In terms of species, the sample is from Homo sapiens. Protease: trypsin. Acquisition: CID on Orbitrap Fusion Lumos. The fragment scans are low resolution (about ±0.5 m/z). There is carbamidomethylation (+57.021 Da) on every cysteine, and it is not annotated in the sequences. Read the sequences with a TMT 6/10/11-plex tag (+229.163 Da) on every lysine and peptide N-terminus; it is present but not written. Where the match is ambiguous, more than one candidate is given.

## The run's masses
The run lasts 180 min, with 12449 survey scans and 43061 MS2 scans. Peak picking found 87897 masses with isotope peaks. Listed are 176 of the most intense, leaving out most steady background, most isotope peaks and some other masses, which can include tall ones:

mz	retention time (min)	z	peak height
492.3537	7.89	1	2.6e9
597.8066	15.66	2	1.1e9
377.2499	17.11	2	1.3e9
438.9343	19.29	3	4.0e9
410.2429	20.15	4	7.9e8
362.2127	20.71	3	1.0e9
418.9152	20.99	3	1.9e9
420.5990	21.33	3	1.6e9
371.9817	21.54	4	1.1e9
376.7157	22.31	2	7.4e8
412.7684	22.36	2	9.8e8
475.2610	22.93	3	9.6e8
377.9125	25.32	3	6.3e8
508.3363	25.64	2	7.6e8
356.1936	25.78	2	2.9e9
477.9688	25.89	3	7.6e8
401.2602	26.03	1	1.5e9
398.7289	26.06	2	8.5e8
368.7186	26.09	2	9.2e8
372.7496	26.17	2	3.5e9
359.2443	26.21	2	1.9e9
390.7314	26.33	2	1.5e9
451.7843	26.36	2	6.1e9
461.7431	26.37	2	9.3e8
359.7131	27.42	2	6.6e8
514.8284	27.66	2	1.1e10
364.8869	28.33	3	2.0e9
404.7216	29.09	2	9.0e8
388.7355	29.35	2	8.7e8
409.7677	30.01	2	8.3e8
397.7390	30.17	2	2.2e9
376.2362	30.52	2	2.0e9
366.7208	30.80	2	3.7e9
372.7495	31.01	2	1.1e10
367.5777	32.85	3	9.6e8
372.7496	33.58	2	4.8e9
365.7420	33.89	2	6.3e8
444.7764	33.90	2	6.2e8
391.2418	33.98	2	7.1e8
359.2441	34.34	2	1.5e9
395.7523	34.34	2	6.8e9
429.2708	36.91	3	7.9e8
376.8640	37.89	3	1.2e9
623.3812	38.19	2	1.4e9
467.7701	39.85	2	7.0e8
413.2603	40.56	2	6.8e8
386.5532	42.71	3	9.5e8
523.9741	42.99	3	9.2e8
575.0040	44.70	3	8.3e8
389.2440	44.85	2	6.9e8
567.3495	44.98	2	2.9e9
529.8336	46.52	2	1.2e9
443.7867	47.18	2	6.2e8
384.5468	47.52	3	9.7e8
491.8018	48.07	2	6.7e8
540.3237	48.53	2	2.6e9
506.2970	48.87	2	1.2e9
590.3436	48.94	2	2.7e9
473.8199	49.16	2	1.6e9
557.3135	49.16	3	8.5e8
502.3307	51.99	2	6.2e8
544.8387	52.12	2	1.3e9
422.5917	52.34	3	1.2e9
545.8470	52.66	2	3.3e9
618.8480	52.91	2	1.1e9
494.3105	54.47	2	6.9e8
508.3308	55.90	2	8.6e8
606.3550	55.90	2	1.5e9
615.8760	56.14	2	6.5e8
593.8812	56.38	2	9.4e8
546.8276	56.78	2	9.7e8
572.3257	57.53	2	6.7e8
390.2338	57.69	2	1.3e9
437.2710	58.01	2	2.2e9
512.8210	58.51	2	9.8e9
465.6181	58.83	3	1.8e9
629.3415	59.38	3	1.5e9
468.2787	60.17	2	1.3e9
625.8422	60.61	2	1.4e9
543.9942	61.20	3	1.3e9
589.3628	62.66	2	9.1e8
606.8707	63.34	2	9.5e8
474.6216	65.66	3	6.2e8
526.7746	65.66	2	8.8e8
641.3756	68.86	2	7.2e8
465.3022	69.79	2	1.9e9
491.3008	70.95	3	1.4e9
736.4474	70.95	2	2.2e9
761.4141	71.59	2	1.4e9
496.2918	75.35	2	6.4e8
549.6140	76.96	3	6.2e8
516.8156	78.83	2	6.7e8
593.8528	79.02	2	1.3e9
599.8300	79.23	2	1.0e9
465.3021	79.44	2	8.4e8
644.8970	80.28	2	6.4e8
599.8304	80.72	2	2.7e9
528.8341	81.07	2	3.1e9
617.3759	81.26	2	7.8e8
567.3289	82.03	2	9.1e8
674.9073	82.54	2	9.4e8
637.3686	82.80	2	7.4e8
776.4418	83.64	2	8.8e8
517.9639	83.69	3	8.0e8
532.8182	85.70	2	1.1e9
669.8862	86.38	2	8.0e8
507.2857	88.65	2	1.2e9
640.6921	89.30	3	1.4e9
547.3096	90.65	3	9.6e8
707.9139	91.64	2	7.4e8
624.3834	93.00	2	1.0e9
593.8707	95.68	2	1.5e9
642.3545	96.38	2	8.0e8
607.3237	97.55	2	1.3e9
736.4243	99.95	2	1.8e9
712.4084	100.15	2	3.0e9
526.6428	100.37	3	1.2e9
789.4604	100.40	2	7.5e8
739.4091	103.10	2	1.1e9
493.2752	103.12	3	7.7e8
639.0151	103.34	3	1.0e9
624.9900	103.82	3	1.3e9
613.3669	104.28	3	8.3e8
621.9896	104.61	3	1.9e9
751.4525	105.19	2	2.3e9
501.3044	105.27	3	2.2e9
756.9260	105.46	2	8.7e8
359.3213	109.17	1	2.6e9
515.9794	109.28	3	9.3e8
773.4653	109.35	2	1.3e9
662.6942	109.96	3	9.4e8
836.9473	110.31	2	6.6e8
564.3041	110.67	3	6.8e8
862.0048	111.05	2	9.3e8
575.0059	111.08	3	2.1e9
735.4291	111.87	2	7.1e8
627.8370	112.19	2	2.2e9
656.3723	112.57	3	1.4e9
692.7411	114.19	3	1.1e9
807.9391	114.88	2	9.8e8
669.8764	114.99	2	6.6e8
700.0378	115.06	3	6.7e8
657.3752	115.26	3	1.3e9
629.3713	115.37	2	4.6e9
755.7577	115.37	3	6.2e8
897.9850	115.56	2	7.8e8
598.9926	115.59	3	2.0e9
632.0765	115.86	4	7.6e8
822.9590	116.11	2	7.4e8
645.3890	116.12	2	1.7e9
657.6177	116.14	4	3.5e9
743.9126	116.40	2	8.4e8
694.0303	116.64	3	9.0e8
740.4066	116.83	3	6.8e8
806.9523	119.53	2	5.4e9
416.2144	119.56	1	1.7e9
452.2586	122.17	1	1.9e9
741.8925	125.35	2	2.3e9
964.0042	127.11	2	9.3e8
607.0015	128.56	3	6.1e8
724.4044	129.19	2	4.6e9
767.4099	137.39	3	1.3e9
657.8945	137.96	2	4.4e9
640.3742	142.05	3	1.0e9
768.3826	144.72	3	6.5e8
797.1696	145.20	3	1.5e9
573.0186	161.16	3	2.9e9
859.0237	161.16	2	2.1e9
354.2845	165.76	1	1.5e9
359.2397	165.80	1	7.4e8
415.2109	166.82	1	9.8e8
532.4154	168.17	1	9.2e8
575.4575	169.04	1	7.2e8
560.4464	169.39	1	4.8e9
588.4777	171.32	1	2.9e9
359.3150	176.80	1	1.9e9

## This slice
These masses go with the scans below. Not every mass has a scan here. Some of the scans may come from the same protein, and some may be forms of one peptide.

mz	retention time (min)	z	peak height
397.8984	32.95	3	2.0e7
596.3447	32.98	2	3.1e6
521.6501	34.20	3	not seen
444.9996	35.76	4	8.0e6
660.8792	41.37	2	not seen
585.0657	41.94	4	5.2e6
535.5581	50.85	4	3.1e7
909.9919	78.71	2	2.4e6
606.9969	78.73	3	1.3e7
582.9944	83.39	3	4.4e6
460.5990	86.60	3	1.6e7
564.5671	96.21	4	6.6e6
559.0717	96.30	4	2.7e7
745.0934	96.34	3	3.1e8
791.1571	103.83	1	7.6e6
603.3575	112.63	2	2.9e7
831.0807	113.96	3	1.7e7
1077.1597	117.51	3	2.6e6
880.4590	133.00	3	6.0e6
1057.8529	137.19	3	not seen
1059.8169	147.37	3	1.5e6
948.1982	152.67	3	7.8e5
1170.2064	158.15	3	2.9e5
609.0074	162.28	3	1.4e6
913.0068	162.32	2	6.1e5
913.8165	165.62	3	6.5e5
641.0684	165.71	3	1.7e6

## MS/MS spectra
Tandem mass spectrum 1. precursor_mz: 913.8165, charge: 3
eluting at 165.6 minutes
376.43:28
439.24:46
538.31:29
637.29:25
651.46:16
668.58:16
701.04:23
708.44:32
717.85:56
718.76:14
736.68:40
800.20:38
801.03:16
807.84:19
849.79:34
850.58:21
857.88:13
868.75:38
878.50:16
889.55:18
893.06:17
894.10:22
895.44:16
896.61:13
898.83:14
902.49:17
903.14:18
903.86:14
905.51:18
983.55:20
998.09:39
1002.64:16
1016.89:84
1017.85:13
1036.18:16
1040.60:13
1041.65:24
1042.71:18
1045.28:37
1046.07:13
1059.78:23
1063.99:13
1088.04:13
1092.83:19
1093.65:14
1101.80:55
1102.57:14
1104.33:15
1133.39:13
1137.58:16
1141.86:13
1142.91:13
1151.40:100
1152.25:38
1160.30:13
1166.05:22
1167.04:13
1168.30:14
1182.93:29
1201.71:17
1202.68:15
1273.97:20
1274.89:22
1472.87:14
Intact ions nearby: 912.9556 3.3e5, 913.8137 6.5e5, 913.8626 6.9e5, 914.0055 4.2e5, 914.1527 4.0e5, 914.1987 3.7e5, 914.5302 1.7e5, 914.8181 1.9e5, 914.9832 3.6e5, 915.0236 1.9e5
Rank 1: IDLIAIADFAAGAMENWGLVTYR
Estimated probability: 90%
Source protein: Puromycin-sensitive aminopeptidase (NPEPPS, P55786)
Peak identities: 1151.40 [b20++] | 1016.89 [b17++] | 1101.80 [b19++] | 439.24 [y3] | 736.68 [b13++] | 868.75 [b6] | 1045.28 [b18++] | 708.44 [y6] | 538.31 [y4] | 701.04 [b12++] | 1092.83 [b19-H2O++] | 1201.71 [b9] | 1137.58 [y9] | 651.46 [y5] | 1036.18 [b18-H2O++] | 1202.68 [b9 M+1] | 1141.86 [y21++]

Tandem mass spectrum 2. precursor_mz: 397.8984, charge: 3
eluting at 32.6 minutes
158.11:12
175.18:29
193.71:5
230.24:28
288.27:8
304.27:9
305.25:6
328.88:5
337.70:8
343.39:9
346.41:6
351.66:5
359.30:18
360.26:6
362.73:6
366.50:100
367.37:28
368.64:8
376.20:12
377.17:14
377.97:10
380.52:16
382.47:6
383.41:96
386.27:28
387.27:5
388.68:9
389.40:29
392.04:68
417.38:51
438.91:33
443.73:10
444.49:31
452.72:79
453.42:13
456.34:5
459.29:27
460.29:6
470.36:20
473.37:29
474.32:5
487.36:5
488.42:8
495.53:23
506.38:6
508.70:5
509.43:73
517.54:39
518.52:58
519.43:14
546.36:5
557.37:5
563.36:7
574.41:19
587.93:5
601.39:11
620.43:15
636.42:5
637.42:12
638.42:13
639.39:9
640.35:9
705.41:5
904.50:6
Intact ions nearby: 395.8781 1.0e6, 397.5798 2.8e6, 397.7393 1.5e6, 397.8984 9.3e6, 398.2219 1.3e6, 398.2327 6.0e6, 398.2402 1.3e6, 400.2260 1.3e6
Rank 1: RTMTNALR
Estimated probability: 99%
Source protein: 26S proteasome non-ATPase regulatory subunit 3 (PSMD3, O43242)
Peak identities: 452.72 [b6++] | 509.43 [b7++] | 392.04 [precursor-H2O+++] | 417.38 [b5++] | 175.18 [y1] | 473.37 [y4] | 386.27 [b1] | 459.29 [a2] | 470.36 [b2-NH3] | 574.41 [y5] | 359.30 [y3] | 158.11 [y1-NH3] | 601.39 [b3-NH3] | 288.27 [y2] | 904.50 [b6] | 705.41 [y6] | 193.71 [b1++] | 487.36 [b2] | 456.34 [y4-NH3] | 387.27 [b1 M+1] | 557.37 [y5-NH3] | 474.32 [y4 M+1]

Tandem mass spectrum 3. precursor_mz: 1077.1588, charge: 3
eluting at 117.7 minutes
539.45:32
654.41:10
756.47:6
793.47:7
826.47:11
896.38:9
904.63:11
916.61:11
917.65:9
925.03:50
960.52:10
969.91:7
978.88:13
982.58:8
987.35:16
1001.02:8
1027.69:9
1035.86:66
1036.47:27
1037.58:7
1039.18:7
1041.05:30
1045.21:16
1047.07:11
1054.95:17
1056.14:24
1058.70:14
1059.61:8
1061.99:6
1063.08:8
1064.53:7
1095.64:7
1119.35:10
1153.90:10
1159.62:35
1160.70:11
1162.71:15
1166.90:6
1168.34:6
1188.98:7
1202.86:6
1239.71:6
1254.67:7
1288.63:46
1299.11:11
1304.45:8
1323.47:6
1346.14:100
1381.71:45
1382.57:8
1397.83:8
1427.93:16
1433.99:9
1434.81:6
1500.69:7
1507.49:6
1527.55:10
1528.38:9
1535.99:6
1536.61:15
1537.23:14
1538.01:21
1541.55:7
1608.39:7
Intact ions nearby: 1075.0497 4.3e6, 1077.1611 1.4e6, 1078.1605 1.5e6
Rank 1: NCECLSCIDCGKDFWGDDYK
Estimated probability: 99%
Source protein: Cell growth-regulating nucleolar protein (LYAR, Q9NX58)
Peak identities: 1346.14 [b18++] | 1035.86 [b13++] | 925.03 [y11++] | 1288.63 [b17++] | 1381.71 [b9] | 1159.62 [y7] | 539.45 [y2] | 1427.93 [b19++] | 1162.71 [y15++] | 978.88 [b12++] | 826.47 [y5] | 1160.70 [y7 M+1] | 1299.11 [y17++] | 1119.35 [y14++] | 654.41 [y3] | 982.58 [y12++] | 1382.57 [b9 M+1] | 793.47 [b4] | 1541.55 [b10] | 1039.18 [y13++] | 1202.86 [b15++]

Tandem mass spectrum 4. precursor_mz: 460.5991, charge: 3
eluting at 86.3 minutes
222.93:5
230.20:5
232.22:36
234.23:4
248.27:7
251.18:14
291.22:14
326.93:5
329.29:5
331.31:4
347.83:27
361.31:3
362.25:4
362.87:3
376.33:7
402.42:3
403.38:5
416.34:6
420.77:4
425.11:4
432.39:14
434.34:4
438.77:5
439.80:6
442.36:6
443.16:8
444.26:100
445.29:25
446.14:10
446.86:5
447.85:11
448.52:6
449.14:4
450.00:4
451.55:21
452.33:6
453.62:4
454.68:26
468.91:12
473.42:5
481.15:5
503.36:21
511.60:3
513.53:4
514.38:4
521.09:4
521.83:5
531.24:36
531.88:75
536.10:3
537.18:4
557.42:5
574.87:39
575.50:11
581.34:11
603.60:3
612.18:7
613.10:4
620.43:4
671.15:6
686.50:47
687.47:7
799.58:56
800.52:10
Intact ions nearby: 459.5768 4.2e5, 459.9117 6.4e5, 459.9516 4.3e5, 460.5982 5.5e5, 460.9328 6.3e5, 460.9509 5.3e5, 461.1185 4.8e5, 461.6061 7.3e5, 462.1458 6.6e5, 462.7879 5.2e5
Rank 1: LTIELHPDGR
Estimated probability: 99%
Source protein: Transcription initiation factor TFIID subunit 7 (TAF7, Q15545)
Peak identities: 444.26 [y4] | 799.58 [b5] | 686.50 [b4] | 574.87 [b8++] | 232.22 [y2] | 347.83 [y6++] | 454.68 [precursor-H2O+++] | 445.29 [y4 M+1] | 291.22 [y5++] | 468.91 [y8++ or b6++] | 581.34 [y5] | 800.52 [b5 M+1] | 687.47 [b4 M+1] | 416.34 [a2] | 557.42 [b3]

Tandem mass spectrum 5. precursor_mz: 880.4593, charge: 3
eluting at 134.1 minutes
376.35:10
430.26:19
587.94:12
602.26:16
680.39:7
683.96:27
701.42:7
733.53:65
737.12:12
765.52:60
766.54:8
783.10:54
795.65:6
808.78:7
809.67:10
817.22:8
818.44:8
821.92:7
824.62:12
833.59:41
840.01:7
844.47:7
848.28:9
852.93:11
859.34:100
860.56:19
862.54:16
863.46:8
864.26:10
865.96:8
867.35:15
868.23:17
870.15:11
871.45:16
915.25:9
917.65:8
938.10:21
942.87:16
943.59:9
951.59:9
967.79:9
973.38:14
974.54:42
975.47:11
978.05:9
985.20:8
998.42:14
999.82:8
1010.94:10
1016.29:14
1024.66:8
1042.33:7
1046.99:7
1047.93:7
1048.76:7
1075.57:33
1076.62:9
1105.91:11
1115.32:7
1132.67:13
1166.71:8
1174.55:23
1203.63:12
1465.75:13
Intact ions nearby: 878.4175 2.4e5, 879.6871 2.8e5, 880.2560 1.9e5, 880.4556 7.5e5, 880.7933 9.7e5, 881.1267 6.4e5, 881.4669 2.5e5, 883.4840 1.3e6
Rank 1: AGFFLPPDEYVVTDPEQEK
Estimated probability: 99%
Source protein: Mediator of DNA damage checkpoint protein 1 (MDC1, Q14676)
Peak identities: 859.34 [y5] | 733.53 [b11++] | 765.52 [b5] | 783.10 [b12++] | 974.54 [y6] | 833.59 [b13++] | 1075.57 [y7] | 683.96 [b10++] | 1174.55 [y8] | 938.10 [y14++] | 430.26 [y5++] | 602.26 [b9++] | 862.54 [b6] | 1465.75 [b11] | 1132.67 [b18++ or y17-H2O++] | 1203.63 [b9] | 587.94 [y8++] | 824.62 [b13-H2O++] | 975.47 [y6 M+1] | 376.35 [y1] | 1076.62 [y7 M+1] | 863.46 [b6 M+1] | 766.54 [b5 M+1] | 844.47 [b6-H2O]

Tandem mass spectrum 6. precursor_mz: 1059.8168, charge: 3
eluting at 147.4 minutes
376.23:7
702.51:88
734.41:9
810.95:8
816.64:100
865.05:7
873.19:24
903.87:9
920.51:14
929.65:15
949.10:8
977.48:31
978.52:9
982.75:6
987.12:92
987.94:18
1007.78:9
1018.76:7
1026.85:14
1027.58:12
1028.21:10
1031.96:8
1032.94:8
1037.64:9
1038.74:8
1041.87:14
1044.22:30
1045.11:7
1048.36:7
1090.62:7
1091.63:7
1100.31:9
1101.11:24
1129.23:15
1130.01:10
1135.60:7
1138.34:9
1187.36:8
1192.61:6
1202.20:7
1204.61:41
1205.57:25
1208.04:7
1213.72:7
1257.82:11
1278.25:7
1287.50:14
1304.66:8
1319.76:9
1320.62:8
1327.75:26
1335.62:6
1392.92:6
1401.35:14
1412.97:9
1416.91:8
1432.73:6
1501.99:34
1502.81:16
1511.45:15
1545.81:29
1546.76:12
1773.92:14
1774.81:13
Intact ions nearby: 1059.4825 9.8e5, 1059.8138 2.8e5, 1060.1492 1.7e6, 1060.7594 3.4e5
Rank 1: YCERGCFSDLDLIDNLGPAMMLSDR
Estimated probability: 90%
Source protein: Nuclear pore complex protein Nup85 (NUP85, Q9BW27)
Peak identities: 816.64 [b11++] | 987.12 [b14++] | 1204.61 [y11] | 1501.99 [b24++] | 977.48 [y9] | 1044.22 [b15++] | 1545.81 [y14] | 1205.57 [y11 M+1] | 1101.11 [b16++] | 1773.92 [y16] | 1401.35 [b22++] | 920.51 [y8] | 1774.81 [y16 M+1] | 1027.58 [a6] | 1546.76 [y14 M+1] | 1319.76 [y12] | 734.41 [y6-H2O] | 978.52 [y9 M+1] | 1320.62 [y12 M+1] | 1090.62 [y10] | 1213.72 [b19++] | 1432.73 [y13] | 1335.62 [b21-H2O++]

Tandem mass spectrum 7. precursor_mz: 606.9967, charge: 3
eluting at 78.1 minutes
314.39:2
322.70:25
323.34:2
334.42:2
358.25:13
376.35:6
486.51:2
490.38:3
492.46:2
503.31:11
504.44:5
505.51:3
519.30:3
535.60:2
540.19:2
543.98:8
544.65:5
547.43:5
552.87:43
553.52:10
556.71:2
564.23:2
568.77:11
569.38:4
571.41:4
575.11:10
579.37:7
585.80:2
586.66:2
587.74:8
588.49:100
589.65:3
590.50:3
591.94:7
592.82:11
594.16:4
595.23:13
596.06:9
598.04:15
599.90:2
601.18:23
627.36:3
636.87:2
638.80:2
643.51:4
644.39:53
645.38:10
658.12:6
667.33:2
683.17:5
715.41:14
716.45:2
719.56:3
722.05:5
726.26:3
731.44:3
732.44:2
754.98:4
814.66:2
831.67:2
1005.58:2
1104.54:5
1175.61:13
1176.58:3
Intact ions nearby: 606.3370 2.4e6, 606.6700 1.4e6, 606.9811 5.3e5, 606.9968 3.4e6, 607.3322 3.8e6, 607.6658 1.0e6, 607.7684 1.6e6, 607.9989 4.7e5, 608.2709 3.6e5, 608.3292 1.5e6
Rank 1: SGCALTDAVAPGNK
Estimated probability: 99%
Source protein: Ribosome quality control complex subunit TCF25 (TCF25, Q9BQ70)
Peak identities: 588.49 [b10++] | 644.39 [y4] | 552.87 [b9++] | 322.70 [y4++] | 601.18 [precursor-H2O+++] | 715.41 [y5] | 1175.61 [b10] | 358.25 [y1-H2O or y5++] | 503.31 [b8++] | 645.38 [y4 M+1] | 579.37 [b10-H2O++] | 376.35 [y1] | 1104.54 [b9] | 547.43 [y3] | 643.51 [y11++] | 1176.58 [b10 M+1] | 627.36 [y4-NH3] | 490.38 [y2] | 1005.58 [b8] | 716.45 [y5 M+1]

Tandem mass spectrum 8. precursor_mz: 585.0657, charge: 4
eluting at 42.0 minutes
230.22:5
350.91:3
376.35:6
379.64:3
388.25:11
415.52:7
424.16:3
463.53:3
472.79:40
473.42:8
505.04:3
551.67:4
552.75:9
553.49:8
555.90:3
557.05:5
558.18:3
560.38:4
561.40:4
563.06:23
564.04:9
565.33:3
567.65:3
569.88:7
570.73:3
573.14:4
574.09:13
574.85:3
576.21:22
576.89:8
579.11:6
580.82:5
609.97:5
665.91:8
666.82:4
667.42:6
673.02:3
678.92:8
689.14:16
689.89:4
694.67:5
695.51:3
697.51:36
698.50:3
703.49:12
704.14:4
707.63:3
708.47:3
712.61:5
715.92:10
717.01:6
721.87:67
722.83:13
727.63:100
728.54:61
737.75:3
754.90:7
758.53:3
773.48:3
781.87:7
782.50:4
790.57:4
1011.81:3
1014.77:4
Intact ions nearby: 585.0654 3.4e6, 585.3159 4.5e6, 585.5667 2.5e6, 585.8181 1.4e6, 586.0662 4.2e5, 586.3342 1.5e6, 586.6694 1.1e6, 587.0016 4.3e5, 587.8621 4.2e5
Rank 1: LKEDCNNTENKER
Estimated probability: 99%
Source protein: SH3 domain-binding protein 4 (SH3BP4, Q9P0V3)
Peak identities: 721.87 [b12+++] | 472.79 [b4++] | 697.51 [y9++] | 388.25 [y4++] | 715.92 [b12-H2O+++] | 552.75 [b5++] | 665.91 [y12+++] | 781.87 [b9++] | 754.90 [y10++] | 609.97 [b6++] | 560.38 [y7++]

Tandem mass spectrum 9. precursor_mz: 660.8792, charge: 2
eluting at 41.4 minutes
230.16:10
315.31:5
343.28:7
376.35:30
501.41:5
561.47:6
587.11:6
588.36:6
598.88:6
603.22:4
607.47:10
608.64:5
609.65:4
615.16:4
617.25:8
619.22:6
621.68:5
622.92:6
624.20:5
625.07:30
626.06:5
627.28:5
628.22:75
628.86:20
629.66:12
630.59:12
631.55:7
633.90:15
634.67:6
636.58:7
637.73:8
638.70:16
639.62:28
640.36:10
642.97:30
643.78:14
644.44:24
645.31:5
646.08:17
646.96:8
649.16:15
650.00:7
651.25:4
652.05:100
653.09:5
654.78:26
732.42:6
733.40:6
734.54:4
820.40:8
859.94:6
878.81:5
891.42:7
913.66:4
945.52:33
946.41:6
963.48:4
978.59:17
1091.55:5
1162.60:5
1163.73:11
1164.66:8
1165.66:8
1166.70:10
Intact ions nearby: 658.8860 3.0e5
Rank 1: LSASNQDK
Estimated probability: 99%
Source protein: Outer kinetochore KNL1 complex subunit KNL1 (KNL1, Q8NG31)
Peak identities: 652.05 [precursor-H2O++] | 945.52 [b7] | 376.35 [y1] | 978.59 [y7] | 820.40 [y5] | 891.42 [y6] | 343.28 [b1] | 588.36 [b4] | 946.41 [b7 M+1] | 619.22 [y3] | 315.31 [a1] | 501.41 [b3]

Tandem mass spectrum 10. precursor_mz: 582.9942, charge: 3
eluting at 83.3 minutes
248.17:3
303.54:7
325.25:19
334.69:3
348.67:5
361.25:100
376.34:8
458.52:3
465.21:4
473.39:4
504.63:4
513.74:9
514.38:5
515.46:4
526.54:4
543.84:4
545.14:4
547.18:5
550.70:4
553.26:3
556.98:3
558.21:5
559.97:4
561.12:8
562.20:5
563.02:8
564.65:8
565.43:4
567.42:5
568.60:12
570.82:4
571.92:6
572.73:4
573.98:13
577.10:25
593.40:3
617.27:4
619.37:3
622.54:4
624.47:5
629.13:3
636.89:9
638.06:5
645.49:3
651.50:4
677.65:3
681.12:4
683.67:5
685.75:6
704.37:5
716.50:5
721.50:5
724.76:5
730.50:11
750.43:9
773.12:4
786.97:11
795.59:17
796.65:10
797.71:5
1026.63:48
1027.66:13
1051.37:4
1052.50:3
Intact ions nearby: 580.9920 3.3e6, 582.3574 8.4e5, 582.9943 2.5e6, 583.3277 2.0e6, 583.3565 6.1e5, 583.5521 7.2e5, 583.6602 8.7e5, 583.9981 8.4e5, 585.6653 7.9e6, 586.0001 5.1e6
Rank 1: YGRDPPTSVSLGLR
Estimated probability: 98%
Source protein: Protein phosphatase EYA1 (EYA1, Q99502)
Peak identities: 361.25 [b4++] | 1026.63 [y10] | 577.10 [precursor-H2O+++] | 1027.66 [y10 M+1] | 730.50 [b12++] | 786.97 [b13++] | 513.74 [y10++] | 704.37 [b4-NH3] | 645.49 [b10++]

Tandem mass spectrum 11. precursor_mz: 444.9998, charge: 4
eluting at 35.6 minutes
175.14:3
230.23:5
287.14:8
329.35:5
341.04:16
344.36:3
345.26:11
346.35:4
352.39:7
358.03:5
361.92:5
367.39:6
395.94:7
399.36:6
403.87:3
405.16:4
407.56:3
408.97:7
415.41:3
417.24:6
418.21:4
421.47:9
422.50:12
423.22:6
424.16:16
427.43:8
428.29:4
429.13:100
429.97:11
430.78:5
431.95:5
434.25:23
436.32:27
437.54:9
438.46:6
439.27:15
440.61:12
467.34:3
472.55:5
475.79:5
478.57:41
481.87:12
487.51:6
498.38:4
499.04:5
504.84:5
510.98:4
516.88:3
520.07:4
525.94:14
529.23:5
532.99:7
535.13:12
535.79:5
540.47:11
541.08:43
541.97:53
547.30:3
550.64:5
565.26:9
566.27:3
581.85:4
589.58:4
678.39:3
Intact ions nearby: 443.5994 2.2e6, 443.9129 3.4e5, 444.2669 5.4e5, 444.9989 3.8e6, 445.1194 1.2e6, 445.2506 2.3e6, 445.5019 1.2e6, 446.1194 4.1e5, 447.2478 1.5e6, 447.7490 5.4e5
Rank 1: DKRPGSLETCR
Estimated probability: 95%
Source protein: CWF19-like protein 2 (CWF19L2, Q2TBE0)
Peak identities: 478.57 [b4++ or y10+++] | 436.32 [y3] | 535.13 [b10+++] | 481.87 [b9+++] | 440.61 [precursor-H2O++++] | 345.26 [b1] | 565.26 [y4] | 566.27 [y4 M+1] | 678.39 [y5] | 175.14 [y1]

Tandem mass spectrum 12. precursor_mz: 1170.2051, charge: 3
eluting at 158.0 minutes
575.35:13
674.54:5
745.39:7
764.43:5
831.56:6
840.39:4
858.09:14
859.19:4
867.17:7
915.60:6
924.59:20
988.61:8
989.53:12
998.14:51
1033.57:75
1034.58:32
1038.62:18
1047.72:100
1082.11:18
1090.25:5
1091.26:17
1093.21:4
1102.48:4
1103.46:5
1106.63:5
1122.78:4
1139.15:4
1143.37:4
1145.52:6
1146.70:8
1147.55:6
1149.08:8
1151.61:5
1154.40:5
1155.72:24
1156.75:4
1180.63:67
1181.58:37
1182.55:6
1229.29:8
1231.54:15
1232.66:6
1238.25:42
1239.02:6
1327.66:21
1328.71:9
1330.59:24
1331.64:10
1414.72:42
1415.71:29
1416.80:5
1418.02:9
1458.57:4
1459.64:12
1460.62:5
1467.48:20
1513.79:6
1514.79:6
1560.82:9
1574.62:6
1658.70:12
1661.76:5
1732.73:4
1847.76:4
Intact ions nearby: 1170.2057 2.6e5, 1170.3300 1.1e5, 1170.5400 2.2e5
Rank 1: SSPDENENEVEDSADFVSFFPDFVWTLR at M+1
Estimated probability: 85%
Also possible: none of these [15%]
Source protein: Guanylate-binding protein 1 (GBP1, P32455)
Peak identities: 1047.72 [b17++] | 1033.57 [y8] | 1180.63 [y9] | 998.14 [b16++] | 1414.72 [y11] | 1238.25 [b20++] | 1181.58 [y9 M+1] | 1034.58 [y8 M+1] | 1415.71 [y11 M+1] | 1330.59 [b10] | 1155.72 [b19-H2O++] | 1327.66 [y10] | 1467.48 [b24++] | 1082.11 [b18-H2O++] | 1038.62 [b17-H2O++] | 1091.26 [b18++] | 1231.54 [b9] | 858.09 [b14-H2O++] | 575.35 [y4] | 1658.70 [b27-H2O++ or b27-NH3++] | 1459.64 [b11] | 1331.64 [b10 M+1] | 1328.71 [y10 M+1] | 1418.02 [b23++] | 745.39 [b5] | 1574.62 [b12] | 1232.66 [b9 M+1] | 1513.79 [y12] | 1514.79 [y12 M+1] | 1460.62 [b11 M+1] | 674.54 [y5] | 1661.76 [b13] | 1139.15 [y19++] | 1847.76 [b15] | 1102.48 [b8] | 1732.73 [b14]

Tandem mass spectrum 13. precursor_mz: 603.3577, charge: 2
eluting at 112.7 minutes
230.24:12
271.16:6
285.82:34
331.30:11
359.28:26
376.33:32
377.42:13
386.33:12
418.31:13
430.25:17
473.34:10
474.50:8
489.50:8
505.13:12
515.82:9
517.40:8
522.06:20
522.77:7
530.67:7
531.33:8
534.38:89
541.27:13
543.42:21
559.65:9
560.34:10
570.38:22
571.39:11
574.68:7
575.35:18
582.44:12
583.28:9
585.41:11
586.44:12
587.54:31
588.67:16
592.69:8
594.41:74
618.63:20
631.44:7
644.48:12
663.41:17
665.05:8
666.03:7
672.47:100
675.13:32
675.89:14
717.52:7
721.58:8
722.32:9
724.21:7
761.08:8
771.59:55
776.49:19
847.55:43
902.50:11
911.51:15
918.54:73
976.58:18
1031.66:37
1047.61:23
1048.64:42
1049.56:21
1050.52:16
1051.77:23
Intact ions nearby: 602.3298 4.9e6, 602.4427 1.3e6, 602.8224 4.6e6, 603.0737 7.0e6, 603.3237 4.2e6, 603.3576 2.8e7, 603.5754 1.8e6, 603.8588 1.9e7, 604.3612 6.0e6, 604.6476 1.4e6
Rank 1: EAIEVFIR
Estimated probability: 99%
Source protein: Guanylate-binding protein 1 (GBP1, P32455)
Peak identities: 672.47 [b4] | 534.38 [y4] | 594.41 [precursor-H2O++] | 918.54 [b6] | 771.59 [b5] | 847.55 [y7] | 1031.66 [b7] | 359.28 [b1] | 543.42 [b3] | 776.49 [y6] | 663.41 [y5] | 430.25 [b2] | 418.31 [y3-NH3] | 331.30 [a1] | 517.40 [y4-NH3] | 271.16 [y2-NH3]

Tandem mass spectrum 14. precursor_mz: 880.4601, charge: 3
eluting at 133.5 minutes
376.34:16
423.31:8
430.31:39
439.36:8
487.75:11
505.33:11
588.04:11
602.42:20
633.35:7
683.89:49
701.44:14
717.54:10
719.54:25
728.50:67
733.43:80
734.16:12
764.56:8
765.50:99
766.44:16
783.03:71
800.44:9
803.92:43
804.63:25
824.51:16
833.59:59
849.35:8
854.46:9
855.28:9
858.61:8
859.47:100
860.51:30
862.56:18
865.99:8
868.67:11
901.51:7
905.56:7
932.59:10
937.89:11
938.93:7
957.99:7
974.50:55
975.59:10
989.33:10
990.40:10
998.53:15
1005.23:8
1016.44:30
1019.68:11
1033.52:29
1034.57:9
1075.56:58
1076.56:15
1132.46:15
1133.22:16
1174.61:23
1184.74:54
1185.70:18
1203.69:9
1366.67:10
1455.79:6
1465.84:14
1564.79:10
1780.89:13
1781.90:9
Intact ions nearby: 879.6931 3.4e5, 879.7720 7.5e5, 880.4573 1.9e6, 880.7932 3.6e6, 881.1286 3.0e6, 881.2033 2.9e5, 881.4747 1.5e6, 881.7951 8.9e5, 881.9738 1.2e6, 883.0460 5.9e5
Same precursor as scan 5. The peaks in common include that scan's y1, y5, y5++, y6, y7, y8, y8++ and y14++.
Rank 1: AGFFLPPDEYVVTDPEQEK
Estimated probability: 99%
Source protein: Mediator of DNA damage checkpoint protein 1 (MDC1, Q14676)
Peak identities: 859.47 [y5] | 765.50 [b5] | 733.43 [b11++] | 783.03 [b12++] | 833.59 [b13++] | 1075.56 [y7] | 974.50 [y6] | 683.89 [b10++] | 430.31 [y5++] | 860.51 [y5 M+1] | 1174.61 [y8] | 602.42 [b9++] | 862.56 [b6] | 766.44 [b5 M+1] | 824.51 [b13-H2O++] | 376.34 [y1] | 1076.56 [y7 M+1] | 1132.46 [b18++ or y17-H2O++] | 1465.84 [b11] | 1780.89 [b14] | 937.89 [y14++] | 487.75 [y6++] | 588.04 [y8++] | 505.33 [y2 or b3] | 975.59 [y6 M+1] | 1366.67 [b10] | 1564.79 [b12] | 1781.90 [b14 M+1] | 1203.69 [b9] | 633.35 [y3]

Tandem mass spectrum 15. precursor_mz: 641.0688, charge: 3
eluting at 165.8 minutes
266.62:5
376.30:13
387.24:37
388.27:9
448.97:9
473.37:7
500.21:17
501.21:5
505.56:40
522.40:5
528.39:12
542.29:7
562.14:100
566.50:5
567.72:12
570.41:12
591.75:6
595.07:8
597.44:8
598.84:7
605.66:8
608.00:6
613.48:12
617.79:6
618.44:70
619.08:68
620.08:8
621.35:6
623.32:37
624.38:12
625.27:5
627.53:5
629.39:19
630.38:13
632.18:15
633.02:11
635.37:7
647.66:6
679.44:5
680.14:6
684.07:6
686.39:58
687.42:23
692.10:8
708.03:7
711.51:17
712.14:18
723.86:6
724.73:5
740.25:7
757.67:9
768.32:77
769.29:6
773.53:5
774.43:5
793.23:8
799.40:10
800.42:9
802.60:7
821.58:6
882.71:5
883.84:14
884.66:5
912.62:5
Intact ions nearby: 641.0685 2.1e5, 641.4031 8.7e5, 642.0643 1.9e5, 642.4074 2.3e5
Rank 1: LLIVVELLLGEIPDR
Estimated probability: 99%
Source protein: 26S proteasome non-ATPase regulatory subunit 3 (PSMD3, O43242)
Peak identities: 562.14 [b8++] | 768.32 [b12++] | 618.44 [b9++] | 686.39 [y6] | 505.56 [b7++] | 387.24 [y3] | 687.42 [y6 M+1] | 629.39 [y5] | 711.51 [b11++] | 500.21 [y4] | 799.40 [y7] | 388.27 [y3 M+1] | 501.21 [y4 M+1] | 627.53 [y11++] | 912.62 [y8]

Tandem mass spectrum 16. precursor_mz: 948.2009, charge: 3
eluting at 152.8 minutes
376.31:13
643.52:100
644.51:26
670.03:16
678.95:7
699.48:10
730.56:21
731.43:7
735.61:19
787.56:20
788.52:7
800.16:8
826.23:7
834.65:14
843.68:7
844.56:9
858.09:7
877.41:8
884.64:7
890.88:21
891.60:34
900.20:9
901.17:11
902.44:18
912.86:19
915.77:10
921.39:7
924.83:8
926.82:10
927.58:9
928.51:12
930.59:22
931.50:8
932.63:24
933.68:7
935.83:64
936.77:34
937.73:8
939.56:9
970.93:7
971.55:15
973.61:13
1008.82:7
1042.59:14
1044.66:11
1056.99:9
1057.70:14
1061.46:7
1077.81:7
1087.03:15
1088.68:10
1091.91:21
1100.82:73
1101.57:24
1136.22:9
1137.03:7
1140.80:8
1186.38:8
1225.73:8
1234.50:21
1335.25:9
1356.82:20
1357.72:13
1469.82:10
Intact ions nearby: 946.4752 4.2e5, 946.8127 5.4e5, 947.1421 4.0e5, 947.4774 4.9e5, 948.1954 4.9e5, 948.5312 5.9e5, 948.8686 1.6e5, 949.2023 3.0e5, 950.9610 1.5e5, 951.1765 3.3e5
Rank 1: ENLILQETSVIESLAADGSPGLK
Estimated probability: 90%
Source protein: Nonsense-mediated mRNA decay factor SMG7 (SMG7, Q92540)
Peak identities: 643.52 [y4] | 1100.82 [b19++] | 935.83 [b15++] | 644.51 [y4 M+1] | 730.56 [y5] | 1356.82 [b10] | 787.56 [y6] | 902.44 [y7] | 834.65 [b13-H2O++] | 1357.72 [b10 M+1] | 973.61 [y8] | 376.31 [y1] | 1044.66 [y9] | 926.82 [b15-H2O++] | 699.48 [b4] | 1469.82 [b11] | 1056.99 [b18++] | 900.20 [b14++] | 800.16 [b12++] | 843.68 [b13++] | 731.43 [y5 M+1] | 884.64 [y7-H2O] | 788.52 [y6 M+1]

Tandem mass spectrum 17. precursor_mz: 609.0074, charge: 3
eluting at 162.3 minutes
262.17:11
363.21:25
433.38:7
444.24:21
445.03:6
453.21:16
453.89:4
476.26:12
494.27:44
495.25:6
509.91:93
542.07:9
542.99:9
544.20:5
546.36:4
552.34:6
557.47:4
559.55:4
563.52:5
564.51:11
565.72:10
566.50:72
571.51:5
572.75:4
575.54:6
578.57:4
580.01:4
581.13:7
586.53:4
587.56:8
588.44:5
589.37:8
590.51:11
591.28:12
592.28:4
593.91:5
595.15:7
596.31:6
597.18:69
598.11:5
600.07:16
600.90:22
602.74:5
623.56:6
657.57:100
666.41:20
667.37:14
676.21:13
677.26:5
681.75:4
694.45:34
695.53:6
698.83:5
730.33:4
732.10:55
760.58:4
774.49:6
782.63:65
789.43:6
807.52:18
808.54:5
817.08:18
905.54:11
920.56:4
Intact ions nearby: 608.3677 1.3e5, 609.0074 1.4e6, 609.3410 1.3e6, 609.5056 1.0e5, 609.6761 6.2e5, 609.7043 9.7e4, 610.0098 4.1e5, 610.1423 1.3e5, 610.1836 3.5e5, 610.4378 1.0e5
Rank 1: FADAASLLLSLMTSR
Estimated probability: 99%
Source protein: Nuclear pore complex protein Nup85 (NUP85, Q9BW27)
Peak identities: 657.57 [b11-H2O++] | 509.91 [b8++] | 566.50 [b9++] | 782.63 [b13++] | 732.10 [b12++] | 494.27 [y4] | 694.45 [y6] | 363.21 [y3] | 600.90 [b10-H2O++] | 444.24 [b7-H2O++] | 666.41 [b11++] | 807.52 [y7] | 817.08 [b14-H2O++] | 453.21 [b7++] | 476.26 [y4-H2O] | 262.17 [y2] | 905.54 [b7] | 587.56 [y11-H2O++] | 589.37 [y5-H2O] | 495.25 [y4 M+1] | 789.43 [y7-H2O] | 695.53 [y6 M+1] | 808.54 [y7 M+1] | 920.56 [y8]

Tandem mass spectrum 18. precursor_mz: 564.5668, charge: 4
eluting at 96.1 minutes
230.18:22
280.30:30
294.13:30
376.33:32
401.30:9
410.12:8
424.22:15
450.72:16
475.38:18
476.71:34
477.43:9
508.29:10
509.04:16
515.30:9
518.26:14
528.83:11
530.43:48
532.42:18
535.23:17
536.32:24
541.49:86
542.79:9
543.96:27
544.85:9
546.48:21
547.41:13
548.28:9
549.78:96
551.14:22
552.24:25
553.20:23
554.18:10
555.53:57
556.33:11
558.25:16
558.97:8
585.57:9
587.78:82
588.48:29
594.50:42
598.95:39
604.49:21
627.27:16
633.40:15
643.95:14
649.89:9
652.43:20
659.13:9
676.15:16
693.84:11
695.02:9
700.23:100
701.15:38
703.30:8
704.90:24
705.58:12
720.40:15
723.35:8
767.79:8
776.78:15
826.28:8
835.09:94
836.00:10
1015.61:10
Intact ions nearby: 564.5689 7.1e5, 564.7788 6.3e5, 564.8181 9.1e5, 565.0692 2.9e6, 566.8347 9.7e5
Rank 1: none found

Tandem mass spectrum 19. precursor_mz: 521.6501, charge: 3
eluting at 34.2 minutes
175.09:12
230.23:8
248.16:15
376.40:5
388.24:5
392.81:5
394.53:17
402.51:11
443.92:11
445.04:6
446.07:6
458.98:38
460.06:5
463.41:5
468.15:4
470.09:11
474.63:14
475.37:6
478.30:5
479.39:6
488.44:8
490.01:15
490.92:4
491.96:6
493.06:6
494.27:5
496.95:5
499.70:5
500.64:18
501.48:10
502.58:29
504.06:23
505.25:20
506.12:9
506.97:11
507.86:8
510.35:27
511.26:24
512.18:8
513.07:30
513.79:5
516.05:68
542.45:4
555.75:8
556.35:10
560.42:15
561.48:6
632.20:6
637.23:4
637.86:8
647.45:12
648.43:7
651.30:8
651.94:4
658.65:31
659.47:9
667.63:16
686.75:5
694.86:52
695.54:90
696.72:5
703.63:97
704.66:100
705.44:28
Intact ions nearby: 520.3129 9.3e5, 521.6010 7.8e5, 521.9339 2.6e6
Rank 1: AKEESPSK
Estimated probability: 99%
Source protein: Zinc finger protein AEBP2 (AEBP2, Q6ZN18)
Peak identities: 516.05 [precursor-H2O+++] | 458.98 [b4++] | 658.65 [b2] | 502.58 [b5++] | 394.53 [b3++] | 560.42 [y3] | 647.45 [y4] | 659.47 [b2 M+1] | 561.48 [y3 M+1] | 376.40 [y1] | 463.41 [y2]

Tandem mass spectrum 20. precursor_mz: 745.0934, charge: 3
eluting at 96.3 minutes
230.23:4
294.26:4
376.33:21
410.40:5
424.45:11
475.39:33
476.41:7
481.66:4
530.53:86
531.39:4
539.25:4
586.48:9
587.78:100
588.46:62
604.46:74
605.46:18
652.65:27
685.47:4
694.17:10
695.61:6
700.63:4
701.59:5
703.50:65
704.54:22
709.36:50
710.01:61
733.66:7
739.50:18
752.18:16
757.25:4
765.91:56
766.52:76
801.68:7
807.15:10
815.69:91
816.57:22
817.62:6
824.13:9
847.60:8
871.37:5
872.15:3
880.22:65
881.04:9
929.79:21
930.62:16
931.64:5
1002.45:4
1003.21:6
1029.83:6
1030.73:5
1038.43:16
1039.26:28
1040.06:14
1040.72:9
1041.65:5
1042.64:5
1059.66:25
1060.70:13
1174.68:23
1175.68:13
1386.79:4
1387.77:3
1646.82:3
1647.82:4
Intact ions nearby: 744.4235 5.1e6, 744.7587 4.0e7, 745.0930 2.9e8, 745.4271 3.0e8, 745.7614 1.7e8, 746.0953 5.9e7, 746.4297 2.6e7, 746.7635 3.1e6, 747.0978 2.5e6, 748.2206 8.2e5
Rank 1: KPYPDDENLVEVK
Estimated probability: 99%
Source protein: Puromycin-sensitive aminopeptidase (NPEPPS, P55786) (or a close relative)
Peak identities: 587.78 [y8++ or b6++] | 815.69 [b10++] | 530.53 [y7++ or b5++] | 604.46 [y3] | 880.22 [b11++] | 703.50 [y4] | 765.91 [b9++] | 709.36 [b8++] | 475.39 [y2] | 652.65 [b7++] | 1059.66 [y7 or b5] | 1174.68 [y8 or b6] | 704.54 [y4 M+1] | 816.57 [y5] | 929.79 [b12++] | 376.33 [y1] | 605.46 [y3 M+1] | 739.50 [precursor-H2O+++] | 424.45 [b3++] | 694.17 [y10++] | 824.13 [y12++] | 586.48 [y3-H2O] | 847.60 [b3] | 476.41 [y2 M+1] | 817.62 [y5 M+1] | 1386.79 [y10] | 700.63 [b8-H2O++] | 1647.82 [y12 M+1] | 294.26 [b1++] | 1646.82 [y12] | 1387.77 [y10 M+1]

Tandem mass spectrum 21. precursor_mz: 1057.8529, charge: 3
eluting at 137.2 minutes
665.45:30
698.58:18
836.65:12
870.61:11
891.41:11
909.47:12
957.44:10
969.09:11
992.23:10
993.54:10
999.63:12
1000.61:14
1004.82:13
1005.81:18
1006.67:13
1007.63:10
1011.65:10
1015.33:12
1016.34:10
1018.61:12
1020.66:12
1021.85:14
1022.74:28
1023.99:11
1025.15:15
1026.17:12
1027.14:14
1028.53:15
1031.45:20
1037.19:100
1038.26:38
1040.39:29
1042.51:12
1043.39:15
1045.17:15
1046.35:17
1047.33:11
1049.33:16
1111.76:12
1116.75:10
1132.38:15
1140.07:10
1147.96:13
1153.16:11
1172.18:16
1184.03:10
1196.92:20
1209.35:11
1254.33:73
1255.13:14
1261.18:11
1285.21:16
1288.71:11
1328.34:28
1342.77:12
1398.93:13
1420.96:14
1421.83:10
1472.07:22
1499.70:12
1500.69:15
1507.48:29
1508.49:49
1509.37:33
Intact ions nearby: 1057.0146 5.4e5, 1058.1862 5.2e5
Rank 1: TGESLCYAFIEFEKEEDCEK
Estimated probability: 99%
Source protein: Peptidyl-prolyl cis-trans isomerase-like 4 (PPIL4, Q8WUA2)
Peak identities: 1254.33 [b17++] | 665.45 [y3] | 1040.39 [b7] | 1328.34 [y17++] | 1500.69 [b11] | 1398.93 [b19++] | 1147.96 [y14++] | 909.47 [y5] | 957.44 [y11++]

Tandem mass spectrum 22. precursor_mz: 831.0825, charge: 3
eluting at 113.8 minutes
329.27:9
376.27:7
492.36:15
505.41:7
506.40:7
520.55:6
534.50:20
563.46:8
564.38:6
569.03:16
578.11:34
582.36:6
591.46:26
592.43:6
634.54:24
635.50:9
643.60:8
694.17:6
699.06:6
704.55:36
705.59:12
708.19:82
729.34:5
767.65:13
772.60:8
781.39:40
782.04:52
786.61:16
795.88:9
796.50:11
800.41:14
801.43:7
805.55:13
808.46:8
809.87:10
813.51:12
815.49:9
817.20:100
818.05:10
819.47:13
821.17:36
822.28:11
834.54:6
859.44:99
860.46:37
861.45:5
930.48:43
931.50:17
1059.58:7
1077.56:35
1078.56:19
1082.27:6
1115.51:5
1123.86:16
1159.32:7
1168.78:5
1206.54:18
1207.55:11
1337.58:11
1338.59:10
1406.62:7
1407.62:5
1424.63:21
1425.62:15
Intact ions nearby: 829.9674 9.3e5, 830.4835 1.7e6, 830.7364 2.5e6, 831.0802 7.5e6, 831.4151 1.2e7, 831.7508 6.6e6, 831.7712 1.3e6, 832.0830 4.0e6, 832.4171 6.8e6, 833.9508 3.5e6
Rank 1: VYVIEPHSMEFAPCQVEAR
Estimated probability: 99%
Source protein: Nuclear pore membrane glycoprotein 210 (NUP210, Q8TEM1)
Peak identities: 817.20 [b12++] | 859.44 [y7] | 708.19 [b10++] | 930.48 [y8] | 781.39 [y13++ or b11++] | 860.46 [y7 M+1] | 704.55 [b4] | 1077.56 [y9] | 578.11 [b8++] | 591.46 [b3] | 634.54 [b9-H2O++ or y16+++] | 1424.63 [y12] | 534.50 [b7++] | 1078.56 [y9 M+1] | 1206.54 [y10] | 931.50 [y8 M+1] | 1123.86 [b17++] | 1425.62 [y12 M+1] | 492.36 [b2] | 805.55 [a5] | 705.59 [b4 M+1] | 1207.55 [y10 M+1] | 1337.58 [y11] | 1338.59 [y11 M+1] | 815.49 [b5-H2O] | 329.27 [b1] | 772.60 [b11-H2O++ or y13-H2O++] | 643.60 [b9++] | 563.46 [a3] | 1159.32 [b18++] | 1406.62 [y12-H2O] | 699.06 [b10-H2O++] | 592.43 [b3 M+1] | 1082.27 [y18++]

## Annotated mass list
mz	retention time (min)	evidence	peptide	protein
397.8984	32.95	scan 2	RTMTNALR	PSMD3
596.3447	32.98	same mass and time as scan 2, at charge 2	RTMTNALR	PSMD3
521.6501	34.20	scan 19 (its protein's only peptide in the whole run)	AKEESPSK	AEBP2 (rests on one peptide)
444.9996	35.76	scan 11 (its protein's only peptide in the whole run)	DKRPGSLETCR	CWF19L2 (rests on one peptide)
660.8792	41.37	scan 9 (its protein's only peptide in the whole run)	LSASNQDK	KNL1 (rests on one peptide)
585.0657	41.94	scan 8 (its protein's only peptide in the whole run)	LKEDCNNTENKER	SH3BP4 (rests on one peptide)
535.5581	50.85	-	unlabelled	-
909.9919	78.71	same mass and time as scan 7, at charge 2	SGCALTDAVAPGNK	TCF25
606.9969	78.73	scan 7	SGCALTDAVAPGNK	TCF25
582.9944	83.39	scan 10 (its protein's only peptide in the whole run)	YGRDPPTSVSLGLR	EYA1 (rests on one peptide)
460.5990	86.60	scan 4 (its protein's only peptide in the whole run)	LTIELHPDGR	TAF7 (rests on one peptide)
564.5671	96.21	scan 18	unlabelled	-
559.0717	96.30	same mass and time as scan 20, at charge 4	KPYPDDENLVEVK	NPEPPS (or a close relative)
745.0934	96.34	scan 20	KPYPDDENLVEVK	NPEPPS (or a close relative)
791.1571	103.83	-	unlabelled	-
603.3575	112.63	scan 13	EAIEVFIR	GBP1
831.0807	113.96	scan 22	VYVIEPHSMEFAPCQVEAR	NUP210
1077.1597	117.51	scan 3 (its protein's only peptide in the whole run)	NCECLSCIDCGKDFWGDDYK	LYAR (rests on one peptide)
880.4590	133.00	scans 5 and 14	AGFFLPPDEYVVTDPEQEK	MDC1
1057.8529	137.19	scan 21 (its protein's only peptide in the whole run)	TGESLCYAFIEFEKEEDCEK	PPIL4 (rests on one peptide)
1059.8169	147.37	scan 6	YCERGCFSDLDLIDNLGPAMMLSDR	NUP85
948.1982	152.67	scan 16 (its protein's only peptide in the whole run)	ENLILQETSVIESLAADGSPGLK	SMG7 (rests on one peptide)
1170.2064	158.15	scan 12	SSPDENENEVEDSADFVSFFPDFVWTLR at M+1	GBP1
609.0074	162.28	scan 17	FADAASLLLSLMTSR	NUP85
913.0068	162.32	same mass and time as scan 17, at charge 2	FADAASLLLSLMTSR	NUP85
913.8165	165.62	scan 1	IDLIAIADFAAGAMENWGLVTYR	NPEPPS
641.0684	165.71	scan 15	LLIVVELLLGEIPDR	PSMD3

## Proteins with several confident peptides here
- Scans 1 and 20: 2 peptides of Puromycin-sensitive aminopeptidase (NPEPPS, P55786). These scans cover residues 222-234 and 305-327 of its 919 residues. 1 of the peptides could also come from a close relative.
- Scans 2 and 15: 2 peptides of 26S proteasome non-ATPase regulatory subunit 3 (PSMD3, O43242). These scans cover residues 307-314 and 331-345 of its 534 residues.
- Scans 6 and 17: 2 peptides of Nuclear pore complex protein Nup85 (NUP85, Q9BW27). These scans cover residues 510-534 and 553-567 of its 656 residues.
- Scans 12 and 13: 2 peptides of Guanylate-binding protein 1 (GBP1, P32455). These scans cover residues 156-183 and 363-370 of its 592 residues.